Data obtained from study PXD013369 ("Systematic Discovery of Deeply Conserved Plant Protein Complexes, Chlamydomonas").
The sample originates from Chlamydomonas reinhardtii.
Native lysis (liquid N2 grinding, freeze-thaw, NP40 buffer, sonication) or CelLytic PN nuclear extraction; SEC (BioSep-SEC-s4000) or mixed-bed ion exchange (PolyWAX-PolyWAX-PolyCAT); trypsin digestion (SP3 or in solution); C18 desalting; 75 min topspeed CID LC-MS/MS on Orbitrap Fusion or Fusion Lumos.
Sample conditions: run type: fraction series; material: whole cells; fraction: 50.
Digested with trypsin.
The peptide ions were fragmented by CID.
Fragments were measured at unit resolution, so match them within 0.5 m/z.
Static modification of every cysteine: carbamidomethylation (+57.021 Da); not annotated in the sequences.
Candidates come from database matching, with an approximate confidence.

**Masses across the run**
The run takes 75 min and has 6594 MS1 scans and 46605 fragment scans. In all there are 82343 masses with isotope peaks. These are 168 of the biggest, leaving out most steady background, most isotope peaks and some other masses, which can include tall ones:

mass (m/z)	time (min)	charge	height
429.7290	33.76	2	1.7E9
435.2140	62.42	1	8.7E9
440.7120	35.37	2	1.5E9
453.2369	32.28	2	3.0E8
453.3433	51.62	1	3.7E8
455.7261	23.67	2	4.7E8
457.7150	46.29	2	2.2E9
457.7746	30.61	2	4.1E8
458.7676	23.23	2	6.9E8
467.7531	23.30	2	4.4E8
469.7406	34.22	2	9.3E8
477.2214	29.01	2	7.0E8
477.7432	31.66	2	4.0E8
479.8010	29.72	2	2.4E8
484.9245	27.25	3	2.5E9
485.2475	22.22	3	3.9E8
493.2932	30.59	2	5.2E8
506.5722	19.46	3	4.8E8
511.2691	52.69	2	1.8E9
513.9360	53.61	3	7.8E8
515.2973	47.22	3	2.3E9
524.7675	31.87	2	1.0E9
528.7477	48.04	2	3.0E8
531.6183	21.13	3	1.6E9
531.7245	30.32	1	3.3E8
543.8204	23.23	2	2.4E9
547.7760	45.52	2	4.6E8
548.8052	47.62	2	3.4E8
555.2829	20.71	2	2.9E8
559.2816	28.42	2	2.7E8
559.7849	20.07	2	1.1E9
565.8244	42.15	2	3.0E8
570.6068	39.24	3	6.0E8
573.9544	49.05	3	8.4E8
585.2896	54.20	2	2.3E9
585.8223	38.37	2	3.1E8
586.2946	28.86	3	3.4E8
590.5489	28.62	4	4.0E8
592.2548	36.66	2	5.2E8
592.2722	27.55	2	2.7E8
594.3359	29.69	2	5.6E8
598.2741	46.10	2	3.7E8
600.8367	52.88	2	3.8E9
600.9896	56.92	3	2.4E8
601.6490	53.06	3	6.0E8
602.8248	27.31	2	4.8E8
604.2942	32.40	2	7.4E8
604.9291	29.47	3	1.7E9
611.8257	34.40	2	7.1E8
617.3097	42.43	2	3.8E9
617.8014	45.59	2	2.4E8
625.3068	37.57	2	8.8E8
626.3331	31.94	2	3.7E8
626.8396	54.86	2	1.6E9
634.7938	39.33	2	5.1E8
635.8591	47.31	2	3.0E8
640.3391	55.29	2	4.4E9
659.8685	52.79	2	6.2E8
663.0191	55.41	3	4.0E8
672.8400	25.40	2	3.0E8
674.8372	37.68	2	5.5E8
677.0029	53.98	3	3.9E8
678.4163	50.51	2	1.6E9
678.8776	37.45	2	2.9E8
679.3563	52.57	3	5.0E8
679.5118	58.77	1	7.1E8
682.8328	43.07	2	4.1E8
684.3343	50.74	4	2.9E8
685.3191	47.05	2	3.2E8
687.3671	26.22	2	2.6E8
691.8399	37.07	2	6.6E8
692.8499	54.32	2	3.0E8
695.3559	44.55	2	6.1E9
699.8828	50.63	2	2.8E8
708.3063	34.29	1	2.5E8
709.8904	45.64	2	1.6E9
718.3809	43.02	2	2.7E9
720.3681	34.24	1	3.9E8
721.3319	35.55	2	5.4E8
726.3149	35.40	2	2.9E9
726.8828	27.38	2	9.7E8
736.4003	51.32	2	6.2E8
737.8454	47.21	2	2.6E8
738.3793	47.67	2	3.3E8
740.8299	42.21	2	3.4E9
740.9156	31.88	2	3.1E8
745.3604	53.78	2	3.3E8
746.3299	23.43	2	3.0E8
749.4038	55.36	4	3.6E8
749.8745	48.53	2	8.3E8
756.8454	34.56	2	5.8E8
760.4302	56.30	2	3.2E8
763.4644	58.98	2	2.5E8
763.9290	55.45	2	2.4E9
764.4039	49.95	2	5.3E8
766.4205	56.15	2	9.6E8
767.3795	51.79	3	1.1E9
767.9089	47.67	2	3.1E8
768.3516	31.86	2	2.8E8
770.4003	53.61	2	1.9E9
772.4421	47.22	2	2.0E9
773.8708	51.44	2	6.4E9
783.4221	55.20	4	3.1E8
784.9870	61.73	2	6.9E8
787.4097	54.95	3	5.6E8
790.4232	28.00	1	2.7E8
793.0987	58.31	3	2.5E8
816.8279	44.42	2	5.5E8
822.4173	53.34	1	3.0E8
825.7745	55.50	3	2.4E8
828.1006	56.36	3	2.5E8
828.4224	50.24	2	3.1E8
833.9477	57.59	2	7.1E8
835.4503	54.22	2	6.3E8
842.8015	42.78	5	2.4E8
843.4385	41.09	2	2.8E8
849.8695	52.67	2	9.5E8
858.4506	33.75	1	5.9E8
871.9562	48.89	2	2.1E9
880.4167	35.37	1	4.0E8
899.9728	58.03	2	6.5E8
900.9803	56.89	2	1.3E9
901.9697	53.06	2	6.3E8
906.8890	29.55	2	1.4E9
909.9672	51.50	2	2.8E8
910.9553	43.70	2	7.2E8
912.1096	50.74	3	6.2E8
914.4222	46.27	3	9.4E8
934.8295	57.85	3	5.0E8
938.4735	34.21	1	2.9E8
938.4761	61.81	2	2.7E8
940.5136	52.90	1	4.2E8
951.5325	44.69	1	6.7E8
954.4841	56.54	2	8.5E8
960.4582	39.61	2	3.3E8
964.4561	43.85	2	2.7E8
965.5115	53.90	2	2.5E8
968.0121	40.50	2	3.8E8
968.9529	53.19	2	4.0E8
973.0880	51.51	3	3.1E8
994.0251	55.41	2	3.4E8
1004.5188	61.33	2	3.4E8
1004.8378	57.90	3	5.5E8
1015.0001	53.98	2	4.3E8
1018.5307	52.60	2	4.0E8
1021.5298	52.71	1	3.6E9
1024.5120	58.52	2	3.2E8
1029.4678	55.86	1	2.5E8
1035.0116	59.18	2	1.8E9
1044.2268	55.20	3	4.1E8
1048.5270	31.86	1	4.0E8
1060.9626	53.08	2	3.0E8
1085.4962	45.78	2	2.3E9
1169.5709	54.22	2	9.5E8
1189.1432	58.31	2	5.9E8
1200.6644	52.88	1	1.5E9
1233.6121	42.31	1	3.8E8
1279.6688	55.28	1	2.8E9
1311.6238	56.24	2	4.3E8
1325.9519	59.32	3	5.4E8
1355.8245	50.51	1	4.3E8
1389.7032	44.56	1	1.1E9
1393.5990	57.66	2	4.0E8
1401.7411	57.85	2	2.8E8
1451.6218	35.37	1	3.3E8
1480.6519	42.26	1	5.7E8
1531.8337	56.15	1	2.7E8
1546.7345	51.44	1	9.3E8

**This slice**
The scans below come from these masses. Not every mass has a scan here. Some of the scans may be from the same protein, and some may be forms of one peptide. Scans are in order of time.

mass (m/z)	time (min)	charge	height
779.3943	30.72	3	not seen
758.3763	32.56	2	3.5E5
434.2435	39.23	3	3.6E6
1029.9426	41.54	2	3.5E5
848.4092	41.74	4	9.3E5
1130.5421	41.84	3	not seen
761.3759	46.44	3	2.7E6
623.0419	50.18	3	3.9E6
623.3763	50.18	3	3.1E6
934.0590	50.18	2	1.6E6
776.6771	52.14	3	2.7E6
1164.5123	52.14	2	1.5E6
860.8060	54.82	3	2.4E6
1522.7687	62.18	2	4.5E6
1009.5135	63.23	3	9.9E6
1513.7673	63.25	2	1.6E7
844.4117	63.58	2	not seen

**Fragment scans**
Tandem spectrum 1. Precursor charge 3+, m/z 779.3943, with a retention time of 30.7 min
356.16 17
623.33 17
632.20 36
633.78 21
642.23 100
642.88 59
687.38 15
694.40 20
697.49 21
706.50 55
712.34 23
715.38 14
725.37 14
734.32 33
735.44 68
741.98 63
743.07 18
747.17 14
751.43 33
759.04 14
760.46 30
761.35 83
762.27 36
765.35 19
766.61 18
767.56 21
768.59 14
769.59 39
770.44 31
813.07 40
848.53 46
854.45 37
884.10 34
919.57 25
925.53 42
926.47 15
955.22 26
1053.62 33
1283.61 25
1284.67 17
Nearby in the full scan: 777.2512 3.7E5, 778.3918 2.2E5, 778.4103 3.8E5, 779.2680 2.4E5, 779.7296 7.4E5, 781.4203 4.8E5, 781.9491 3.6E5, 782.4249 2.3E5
Assignments: 687.38 = y5 | 1283.61 = y10 | 706.50 = y11^2 | 741.98 = y12^2 | 813.07 = y14^2 | 848.53 = y15^2 | 884.10 = y16^2 | 919.57 = y17^2 | 955.22 = y18^2 | 712.34 = b9 | 854.45 = b11 | 925.53 = b12 | 1053.62 = b13 | 633.78 = b15^2 | 761.35 = b17^2 | 623.33 = b8-H2O | 694.40 = b9-H2O | 765.35 = b10-H2O | 697.49 = b16^2 or y11-H2O^2 | 1284.67 = y10 M+1
Rank 1: LATAAAAAAAAAQPDQQQQQQQR
Confidence: probable
Source protein: Nucleoporin Nup133/Nup155-like N-terminal domain-containing protein (CHLRE_12g521750v5, A0A2K3D472)

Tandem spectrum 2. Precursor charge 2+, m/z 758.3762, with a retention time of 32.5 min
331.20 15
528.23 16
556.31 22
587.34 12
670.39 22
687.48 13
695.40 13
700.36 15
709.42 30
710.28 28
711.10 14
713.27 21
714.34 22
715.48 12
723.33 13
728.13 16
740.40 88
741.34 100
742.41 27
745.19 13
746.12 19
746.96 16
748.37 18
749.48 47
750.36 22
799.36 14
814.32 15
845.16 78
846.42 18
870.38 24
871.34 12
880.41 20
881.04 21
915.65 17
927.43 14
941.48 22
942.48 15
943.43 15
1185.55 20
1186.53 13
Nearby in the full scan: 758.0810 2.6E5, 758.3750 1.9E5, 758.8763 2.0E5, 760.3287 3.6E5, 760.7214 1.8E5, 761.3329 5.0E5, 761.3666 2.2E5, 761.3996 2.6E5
Assignments: 331.20 = y3 | 556.31 = y5 | 670.39 = y6 | 799.36 = y7 | 870.38 = y8 | 941.48 = y9 | 846.42 = b8 | 1185.55 = b11 | 700.36 = b7-NH3 | 943.43 = b9-NH3 | 749.48 = p-H2O^2 | 871.34 = y8 M+1 | 1186.53 = b11 M+1
Rank 1: AFDQLAAENPQPSK
Confidence: confident
Source protein: Histone RNA hairpin-binding protein RNA-binding domain-containing protein (CHLRE_06g286800v5, A0A2K3DQ57)

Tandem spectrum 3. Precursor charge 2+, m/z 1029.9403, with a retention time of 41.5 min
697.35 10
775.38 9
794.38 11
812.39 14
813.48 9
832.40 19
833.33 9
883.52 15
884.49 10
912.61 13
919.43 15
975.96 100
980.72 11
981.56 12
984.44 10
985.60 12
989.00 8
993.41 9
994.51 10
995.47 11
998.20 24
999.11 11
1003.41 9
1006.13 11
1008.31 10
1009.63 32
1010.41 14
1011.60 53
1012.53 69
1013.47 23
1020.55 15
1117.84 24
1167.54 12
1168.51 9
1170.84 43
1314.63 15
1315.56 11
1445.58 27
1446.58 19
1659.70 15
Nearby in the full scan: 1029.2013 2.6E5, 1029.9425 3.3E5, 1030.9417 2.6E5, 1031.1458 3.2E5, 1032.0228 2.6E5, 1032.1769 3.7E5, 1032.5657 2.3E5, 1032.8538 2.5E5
Assignments: 775.38 = y7 | 832.40 = y8 | 919.43 = y9 | 1020.55 = y10 | 1167.54 = y11 | 1314.63 = y12 | 1445.58 = y13 | 1659.70 = y15 | 1003.41 = y10-NH3 | 833.33 = y8 M+1 | 1168.51 = y11 M+1 | 1315.56 = y12 M+1 | 1446.58 = y13 M+1
Rank 1: NGEVTLMM(ox)M(ox)TSGGDEADLR
Confidence: likely
Runners-up: NGEVTLM(ox)MM(ox)TSGGDEADLR, unlikely
Source protein: Carbamoyl phosphate synthase arginine-specific large chain, chloroplastic (CHLRE_08g358580v5, A0A2K3DGA4)

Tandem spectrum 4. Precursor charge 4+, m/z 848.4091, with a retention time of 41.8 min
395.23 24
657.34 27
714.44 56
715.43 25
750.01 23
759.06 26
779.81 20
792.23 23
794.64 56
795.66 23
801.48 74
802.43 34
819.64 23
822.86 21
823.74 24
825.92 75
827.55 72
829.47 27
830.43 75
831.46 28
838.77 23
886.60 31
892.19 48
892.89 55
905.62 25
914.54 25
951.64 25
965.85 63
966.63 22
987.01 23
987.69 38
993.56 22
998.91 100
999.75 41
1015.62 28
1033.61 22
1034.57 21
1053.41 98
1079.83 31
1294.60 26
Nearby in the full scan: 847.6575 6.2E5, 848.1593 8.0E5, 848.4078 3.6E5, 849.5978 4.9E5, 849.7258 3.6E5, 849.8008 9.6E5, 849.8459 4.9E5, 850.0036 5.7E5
Assignments: 395.23 = y3 | 657.34 = y5 | 714.44 = y6 | 801.48 = y7 | 914.54 = y8 | 905.62 = b8 | 1033.61 = b9 | 759.06 = b14^2 | 794.64 = b15^2 | 822.86 = b16^2 | 951.64 = b19^2 | 987.01 = b20^2 | 1079.83 = b22^2 | 1294.60 = b26^2 | 965.85 = b29^3 | 998.91 = b30^3 | 892.19 = b27^3 or y18-H2O^2 | 715.43 = y6 M+1 | 802.43 = y7 M+1
Rank 1: LHTHMATLQPEEGAAGGAEAGQSQTLSGYVYGR isolated at M+3
Confidence: confident
Source protein: Nucleoporin Nup133/Nup155-like N-terminal domain-containing protein (CHLRE_12g521750v5, A0A2K3D472)

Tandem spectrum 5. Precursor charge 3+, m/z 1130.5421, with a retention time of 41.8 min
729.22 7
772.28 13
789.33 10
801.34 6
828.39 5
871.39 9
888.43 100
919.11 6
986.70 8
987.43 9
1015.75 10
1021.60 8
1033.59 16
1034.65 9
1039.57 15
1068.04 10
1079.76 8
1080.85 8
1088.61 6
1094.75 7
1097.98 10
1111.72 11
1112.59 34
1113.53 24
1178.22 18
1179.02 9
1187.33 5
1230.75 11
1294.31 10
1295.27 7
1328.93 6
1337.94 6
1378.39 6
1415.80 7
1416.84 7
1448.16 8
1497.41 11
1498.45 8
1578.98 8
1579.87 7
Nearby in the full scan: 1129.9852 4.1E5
Assignments: 801.34 = y7 | 1230.75 = y11 | 1415.80 = y13 | 1033.59 = b9 | 987.43 = b20^2 | 1079.76 = b22^2 | 1187.33 = b24^2 | 1294.31 = b26^2 | 1337.94 = b27^2 | 1448.16 = b29^2 | 1497.41 = b30^2 | 1578.98 = b31^2 | 1112.59 = b10-H2O | 1328.93 = b27-H2O^2 | 1015.75 = y9 or b21^2 | 1178.22 = y24^2 or b24-H2O^2 | 1034.65 = b9 M+1 | 1113.53 = b10-H2O M+1 | 1416.84 = y13 M+1
Rank 1: LHTHMATLQPEEGAAGGAEAGQSQTLSGYVYGR isolated at M+2
Confidence: probable
Source protein: Nucleoporin Nup133/Nup155-like N-terminal domain-containing protein (CHLRE_12g521750v5, A0A2K3D472)

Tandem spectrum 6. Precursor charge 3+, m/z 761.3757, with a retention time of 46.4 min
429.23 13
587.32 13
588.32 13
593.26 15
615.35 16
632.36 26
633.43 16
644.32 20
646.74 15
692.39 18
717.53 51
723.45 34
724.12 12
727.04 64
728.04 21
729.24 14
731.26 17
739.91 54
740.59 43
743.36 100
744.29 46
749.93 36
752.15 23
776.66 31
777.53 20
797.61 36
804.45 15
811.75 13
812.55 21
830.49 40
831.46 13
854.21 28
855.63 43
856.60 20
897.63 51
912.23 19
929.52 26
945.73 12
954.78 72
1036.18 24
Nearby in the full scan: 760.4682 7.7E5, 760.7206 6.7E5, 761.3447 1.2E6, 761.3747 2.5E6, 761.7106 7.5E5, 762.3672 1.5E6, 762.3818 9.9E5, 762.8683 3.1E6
Assignments: 739.91 = y14^2 | 797.61 = y15^2 | 854.21 = y16^2 | 1036.18 = y19^2 | 723.45 = y20^3 | 804.45 = b7 | 897.63 = y17^2 or y8 | 954.78 = y18^2 or b18^2
Rank 1: NPYNSLDPLGLSNTVNAHNNK
Confidence: probable
Source protein: Uncharacterized protein (CHLRE_03g206750v5, A0A2K3DYY4)

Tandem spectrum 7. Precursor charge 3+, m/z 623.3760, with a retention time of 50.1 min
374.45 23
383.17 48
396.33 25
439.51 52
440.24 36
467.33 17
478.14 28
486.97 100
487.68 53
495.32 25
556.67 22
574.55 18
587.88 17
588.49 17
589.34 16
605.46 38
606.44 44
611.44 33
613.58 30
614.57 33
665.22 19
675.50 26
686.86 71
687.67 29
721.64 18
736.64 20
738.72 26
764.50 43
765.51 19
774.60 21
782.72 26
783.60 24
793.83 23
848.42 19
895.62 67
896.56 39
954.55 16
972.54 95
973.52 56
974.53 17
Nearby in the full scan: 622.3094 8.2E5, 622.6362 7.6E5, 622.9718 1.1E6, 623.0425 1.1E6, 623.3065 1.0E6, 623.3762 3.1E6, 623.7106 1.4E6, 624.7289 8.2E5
Assignments: 374.45 = y4 | 574.55 = y6 | 675.50 = y7 | 774.60 = y8 | 972.54 = y10 | 486.97 = y10^2 | 782.72 = b7 | 895.62 = b8 | 738.72 = b14-H2O^2 | 896.56 = b8 M+1 | 973.52 = y10 M+1
Rank 1: RLALQLSIPTVTTVAGAR isolated at M+1
Confidence: likely
Source protein: Carbamoyl phosphate synthase arginine-specific large chain, chloroplastic (CHLRE_08g358580v5, A0A2K3DGA4), if the peptide is right

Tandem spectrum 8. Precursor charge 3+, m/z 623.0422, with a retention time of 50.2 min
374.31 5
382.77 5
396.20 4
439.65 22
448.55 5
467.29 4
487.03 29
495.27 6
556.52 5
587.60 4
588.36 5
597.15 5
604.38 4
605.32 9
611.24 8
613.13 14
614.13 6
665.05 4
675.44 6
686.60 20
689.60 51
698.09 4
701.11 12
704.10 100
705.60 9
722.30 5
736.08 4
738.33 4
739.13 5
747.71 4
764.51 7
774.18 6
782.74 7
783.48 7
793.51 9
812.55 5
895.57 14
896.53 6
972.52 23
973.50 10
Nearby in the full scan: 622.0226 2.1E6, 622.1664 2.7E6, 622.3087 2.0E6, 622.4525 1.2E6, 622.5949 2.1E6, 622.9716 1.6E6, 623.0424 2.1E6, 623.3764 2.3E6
Assignments: 374.31 = y4 | 675.44 = y7 | 972.52 = y10 | 487.03 = y10^2 | 895.57 = b8 | 698.09 = b13^2 | 896.53 = b8 M+1 | 973.50 = y10 M+1
Rank 1: RLALQLSIPTVTTVAGAR
Confidence: probable
Source protein: Carbamoyl phosphate synthase arginine-specific large chain, chloroplastic (CHLRE_08g358580v5, A0A2K3DGA4)

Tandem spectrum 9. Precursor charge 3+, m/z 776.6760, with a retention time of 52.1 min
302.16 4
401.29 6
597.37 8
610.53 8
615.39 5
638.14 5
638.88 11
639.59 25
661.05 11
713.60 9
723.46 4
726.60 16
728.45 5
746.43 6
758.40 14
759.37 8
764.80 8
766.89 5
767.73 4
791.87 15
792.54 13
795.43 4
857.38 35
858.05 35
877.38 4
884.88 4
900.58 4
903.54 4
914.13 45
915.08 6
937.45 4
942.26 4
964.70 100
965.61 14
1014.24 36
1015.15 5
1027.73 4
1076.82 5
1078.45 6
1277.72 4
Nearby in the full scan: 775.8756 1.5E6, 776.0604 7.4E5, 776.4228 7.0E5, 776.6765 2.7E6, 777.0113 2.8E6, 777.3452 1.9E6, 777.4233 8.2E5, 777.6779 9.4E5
Assignments: 903.54 = y8 | 610.53 = y12^2 | 661.05 = y13^2 | 726.60 = y14^2 | 791.87 = y15^2 | 857.38 = y16^2 | 914.13 = y17^2 | 964.70 = y18^2 | 1014.24 = y19^2 | 1078.45 = y20^2 | 401.29 = b4 | 615.39 = b6 | 746.43 = b7 | 877.38 = b8 | 597.37 = b6-H2O | 728.45 = b7-H2O | 713.60 = b14^2 or y20-H2O^3
Rank 1: N(deam)GEVTLMMMTSGGDEADLRDGK
Confidence: probable
Source protein: Carbamoyl phosphate synthase arginine-specific large chain, chloroplastic (CHLRE_08g358580v5, A0A2K3DGA4)

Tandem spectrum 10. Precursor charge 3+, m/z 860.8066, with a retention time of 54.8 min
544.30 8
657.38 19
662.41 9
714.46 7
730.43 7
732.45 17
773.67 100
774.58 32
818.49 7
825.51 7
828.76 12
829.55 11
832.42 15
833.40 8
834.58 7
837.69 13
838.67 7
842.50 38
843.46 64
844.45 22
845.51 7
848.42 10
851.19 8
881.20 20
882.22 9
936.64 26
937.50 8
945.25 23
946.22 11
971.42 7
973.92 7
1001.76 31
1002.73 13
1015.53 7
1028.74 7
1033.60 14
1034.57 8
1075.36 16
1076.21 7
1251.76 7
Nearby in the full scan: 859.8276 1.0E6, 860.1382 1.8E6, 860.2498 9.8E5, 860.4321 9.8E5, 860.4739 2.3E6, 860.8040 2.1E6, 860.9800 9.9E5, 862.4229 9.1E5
Assignments: 936.64 = y8 | 773.67 = y15^2 | 837.69 = y16^2 | 881.20 = y17^2 | 945.25 = y18^2 | 1001.76 = y19^2 | 1075.36 = y20^2 | 818.49 = b8 | 1015.53 = b10-H2O | 1033.60 = b10 or y9-H2O | 937.50 = y8 M+1
Rank 1: AGVTTFLQSQPPAAASDLLATHLLR isolated at M+2
Confidence: probable
Source protein: Nucleoporin Nup133/Nup155-like N-terminal domain-containing protein (CHLRE_12g521750v5, A0A2K3D472)

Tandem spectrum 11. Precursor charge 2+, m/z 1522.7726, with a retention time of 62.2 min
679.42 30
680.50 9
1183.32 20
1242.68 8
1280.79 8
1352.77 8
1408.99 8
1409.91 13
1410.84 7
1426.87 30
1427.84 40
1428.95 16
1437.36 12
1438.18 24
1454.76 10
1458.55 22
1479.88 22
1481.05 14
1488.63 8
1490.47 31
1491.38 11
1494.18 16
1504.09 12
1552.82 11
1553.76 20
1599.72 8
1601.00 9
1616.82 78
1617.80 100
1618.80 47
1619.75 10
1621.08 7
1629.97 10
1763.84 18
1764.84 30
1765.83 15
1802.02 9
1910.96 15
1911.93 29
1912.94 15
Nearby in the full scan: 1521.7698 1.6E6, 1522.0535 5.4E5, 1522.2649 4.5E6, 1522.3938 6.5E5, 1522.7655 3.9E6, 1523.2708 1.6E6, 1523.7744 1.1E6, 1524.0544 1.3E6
Assignments: 1242.68 = y10 | 1616.82 = y13 | 1763.84 = y14 | 1910.96 = y15 | 1183.32 = y19^2 | 1458.55 = y24^2 | 679.42 = b7 | 1280.79 = b12 | 1427.84 = b13 | 1802.02 = b16 | 1599.72 = y13-NH3 | 1621.08 = b15-H2O | 1409.91 = y23^2 or b13-H2O | 680.50 = b7 M+1 | 1428.95 = b13 M+1
Rank 1: AGPLVQIPLQ(deam)DFFPNYYDDSLELM(ox)LK isolated at M+1
Confidence: unlikely
Runners-up: AGPLVQIPLQDFFPNYYDDSLELM(ox)LK isolated at M+2, unlikely; AGPLVQIPLQDFFPN(deam)YYDDSLELM(ox)LK isolated at M+1, unlikely; AGPLVQ(deam)IPLQDFFPNYYDDSLELM(ox)LK isolated at M+1, unlikely
Source protein: Carbamoyl phosphate synthase arginine-specific large chain, chloroplastic (CHLRE_08g358580v5, A0A2K3DGA4)

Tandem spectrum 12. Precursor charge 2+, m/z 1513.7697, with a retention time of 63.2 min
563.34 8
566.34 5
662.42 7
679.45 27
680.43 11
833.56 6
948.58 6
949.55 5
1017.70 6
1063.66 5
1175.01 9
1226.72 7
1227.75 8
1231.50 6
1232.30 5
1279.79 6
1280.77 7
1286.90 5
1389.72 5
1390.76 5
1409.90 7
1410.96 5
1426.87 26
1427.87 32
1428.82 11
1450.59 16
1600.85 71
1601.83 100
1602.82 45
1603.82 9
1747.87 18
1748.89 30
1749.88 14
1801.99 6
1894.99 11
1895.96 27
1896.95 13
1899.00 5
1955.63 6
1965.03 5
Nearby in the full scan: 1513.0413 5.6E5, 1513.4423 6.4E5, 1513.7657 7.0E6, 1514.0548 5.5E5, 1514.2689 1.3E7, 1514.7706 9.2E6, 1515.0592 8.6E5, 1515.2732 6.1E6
Assignments: 833.56 = y7 | 948.58 = y8 | 1063.66 = y9 | 1226.72 = y10 | 1389.72 = y11 | 1600.85 = y13 | 1747.87 = y14 | 1894.99 = y15 | 1175.01 = y19^2 | 566.34 = b6 | 679.45 = b7 | 1017.70 = b10 | 1279.79 = b12 | 1426.87 = b13 | 662.42 = b7-NH3 | 1409.90 = b13-NH3 | 680.43 = b7 M+1 | 1410.96 = b13-NH3 M+1
Rank 1: AGPLVQIPLQDFFPNYYDDSLELMLK
Confidence: probable
Source protein: Carbamoyl phosphate synthase arginine-specific large chain, chloroplastic (CHLRE_08g358580v5, A0A2K3DGA4)

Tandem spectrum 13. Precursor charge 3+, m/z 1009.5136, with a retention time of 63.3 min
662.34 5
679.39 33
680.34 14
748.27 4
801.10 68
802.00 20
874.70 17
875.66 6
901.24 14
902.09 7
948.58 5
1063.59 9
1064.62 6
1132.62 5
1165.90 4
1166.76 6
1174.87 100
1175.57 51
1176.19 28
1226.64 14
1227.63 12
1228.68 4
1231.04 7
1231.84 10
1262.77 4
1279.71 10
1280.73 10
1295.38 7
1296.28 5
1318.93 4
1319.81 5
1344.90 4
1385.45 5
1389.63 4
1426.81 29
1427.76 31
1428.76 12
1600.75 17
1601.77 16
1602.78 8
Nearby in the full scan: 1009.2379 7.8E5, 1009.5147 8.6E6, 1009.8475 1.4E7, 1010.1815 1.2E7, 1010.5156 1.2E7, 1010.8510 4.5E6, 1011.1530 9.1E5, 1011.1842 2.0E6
Same neutral mass as scan 12, at another charge and at about the same time. The peaks in common include that scan's b12, b13, y8, y9, y10, y11, y13 and y19^2.
Assignments: 948.58 = y8 | 1063.59 = y9 | 1226.64 = y10 | 1389.63 = y11 | 1600.75 = y13 | 801.10 = y13^2 | 874.70 = y14^2 | 1174.87 = y19^2 | 1231.04 = y20^2 | 1295.38 = y21^2 | 1344.90 = y22^2 | 679.39 = b7 | 1132.62 = b11 | 1279.71 = b12 | 1426.81 = b13 | 901.24 = b16^2 | 1318.93 = b23^2 | 662.34 = b7-NH3 | 680.34 = b7 M+1 | 1064.62 = y9 M+1 | 1227.63 = y10 M+1 | 1280.73 = b12 M+1 | 1427.76 = b13 M+1 | 1601.77 = y13 M+1
Rank 1: AGPLVQIPLQDFFPNYYDDSLELMLK
Confidence: probable
Source protein: Carbamoyl phosphate synthase arginine-specific large chain, chloroplastic (CHLRE_08g358580v5, A0A2K3DGA4)

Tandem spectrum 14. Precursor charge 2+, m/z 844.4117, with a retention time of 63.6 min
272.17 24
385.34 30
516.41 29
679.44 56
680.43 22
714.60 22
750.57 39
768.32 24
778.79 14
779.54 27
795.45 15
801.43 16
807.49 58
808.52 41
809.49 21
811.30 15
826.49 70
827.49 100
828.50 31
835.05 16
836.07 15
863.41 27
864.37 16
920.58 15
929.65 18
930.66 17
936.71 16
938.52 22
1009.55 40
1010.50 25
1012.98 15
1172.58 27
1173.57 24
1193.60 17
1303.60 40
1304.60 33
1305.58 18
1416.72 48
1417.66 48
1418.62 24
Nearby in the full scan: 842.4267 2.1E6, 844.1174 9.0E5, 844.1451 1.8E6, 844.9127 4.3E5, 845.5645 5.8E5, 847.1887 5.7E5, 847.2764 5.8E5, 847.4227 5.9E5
Assignments: 272.17 = y2 | 385.34 = y3 | 516.41 = y4 | 679.44 = y5 | 750.57 = y6 | 807.49 = y7 | 920.58 = y8 | 1193.60 = y11 | 768.32 = b7 | 938.52 = b9 | 1009.55 = b10 | 1172.58 = b11 | 1303.60 = b12 | 1416.72 = b13 | 863.41 = b8-H2O | 680.43 = y5 M+1 | 864.37 = b8-H2O M+1 | 1010.50 = b10 M+1 | 1173.57 = b11 M+1 | 1304.60 = b12 M+1 | 1417.66 = b13 M+1
Rank 1: (ac)-ASFFGDTLGAYMLPR
Confidence: confident
Source protein: Nucleoporin Nup133/Nup155-like N-terminal domain-containing protein (CHLRE_12g521750v5, A0A2K3D472)

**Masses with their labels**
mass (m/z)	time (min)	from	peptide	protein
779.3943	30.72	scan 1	LATAAAAAAAAAQPDQQQQQQQR	Nucleoporin Nup133/Nup155-like N-terminal domain-containing protein (A0A2K3D472)
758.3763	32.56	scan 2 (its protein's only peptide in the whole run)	AFDQLAAENPQPSK	Histone RNA hairpin-binding protein RNA-binding domain-containing protein (A0A2K3DQ57) (rests on one peptide)
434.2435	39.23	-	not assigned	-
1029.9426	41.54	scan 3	NGEVTLMM(ox)M(ox)TSGGDEADLR (site uncertain)	Carbamoyl phosphate synthase arginine-specific large chain, chloroplastic (A0A2K3DGA4)
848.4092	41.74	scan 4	LHTHMATLQPEEGAAGGAEAGQSQTLSGYVYGR isolated at M+3	Nucleoporin Nup133/Nup155-like N-terminal domain-containing protein (A0A2K3D472)
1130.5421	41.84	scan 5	LHTHMATLQPEEGAAGGAEAGQSQTLSGYVYGR isolated at M+2	Nucleoporin Nup133/Nup155-like N-terminal domain-containing protein (A0A2K3D472)
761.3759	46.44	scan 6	NPYNSLDPLGLSNTVNAHNNK	Uncharacterized protein (A0A2K3DYY4)
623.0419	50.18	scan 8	RLALQLSIPTVTTVAGAR	Carbamoyl phosphate synthase arginine-specific large chain, chloroplastic (A0A2K3DGA4)
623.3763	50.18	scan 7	RLALQLSIPTVTTVAGAR isolated at M+1 (uncertain)	Carbamoyl phosphate synthase arginine-specific large chain, chloroplastic (A0A2K3DGA4), if the peptide is right
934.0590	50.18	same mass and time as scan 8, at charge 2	RLALQLSIPTVTTVAGAR	Carbamoyl phosphate synthase arginine-specific large chain, chloroplastic (A0A2K3DGA4)
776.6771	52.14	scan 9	N(deam)GEVTLMMMTSGGDEADLRDGK	Carbamoyl phosphate synthase arginine-specific large chain, chloroplastic (A0A2K3DGA4)
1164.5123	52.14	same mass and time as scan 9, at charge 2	N(deam)GEVTLMMMTSGGDEADLRDGK	Carbamoyl phosphate synthase arginine-specific large chain, chloroplastic (A0A2K3DGA4)
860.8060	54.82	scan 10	AGVTTFLQSQPPAAASDLLATHLLR isolated at M+2	Nucleoporin Nup133/Nup155-like N-terminal domain-containing protein (A0A2K3D472)
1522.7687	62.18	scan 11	AGPLVQIPLQ(deam)DFFPNYYDDSLELM(ox)LK isolated at M+1 (uncertain)	Carbamoyl phosphate synthase arginine-specific large chain, chloroplastic (A0A2K3DGA4)
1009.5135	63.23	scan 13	AGPLVQIPLQDFFPNYYDDSLELMLK	Carbamoyl phosphate synthase arginine-specific large chain, chloroplastic (A0A2K3DGA4)
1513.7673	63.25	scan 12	AGPLVQIPLQDFFPNYYDDSLELMLK	Carbamoyl phosphate synthase arginine-specific large chain, chloroplastic (A0A2K3DGA4)
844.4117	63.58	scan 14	(ac)-ASFFGDTLGAYMLPR	Nucleoporin Nup133/Nup155-like N-terminal domain-containing protein (A0A2K3D472)

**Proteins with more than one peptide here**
- Scans 1, 4, 5, 10 and 14: 4 peptides of Nucleoporin Nup133/Nup155-like N-terminal domain-containing protein (CHLRE_12g521750v5, A0A2K3D472). These scans cover residues 2-16, 900-922, 967-999 and 1018-1042 of its 1362 residues.
- Scans 3, 8, 9, 11, 12 and 13: 4 peptides of Carbamoyl phosphate synthase arginine-specific large chain, chloroplastic (CHLRE_08g358580v5, A0A2K3DGA4). These scans cover residues 1099-1120, 1124-1141 and 1152-1177 of its 1177 residues. Scan 7 may belong here too.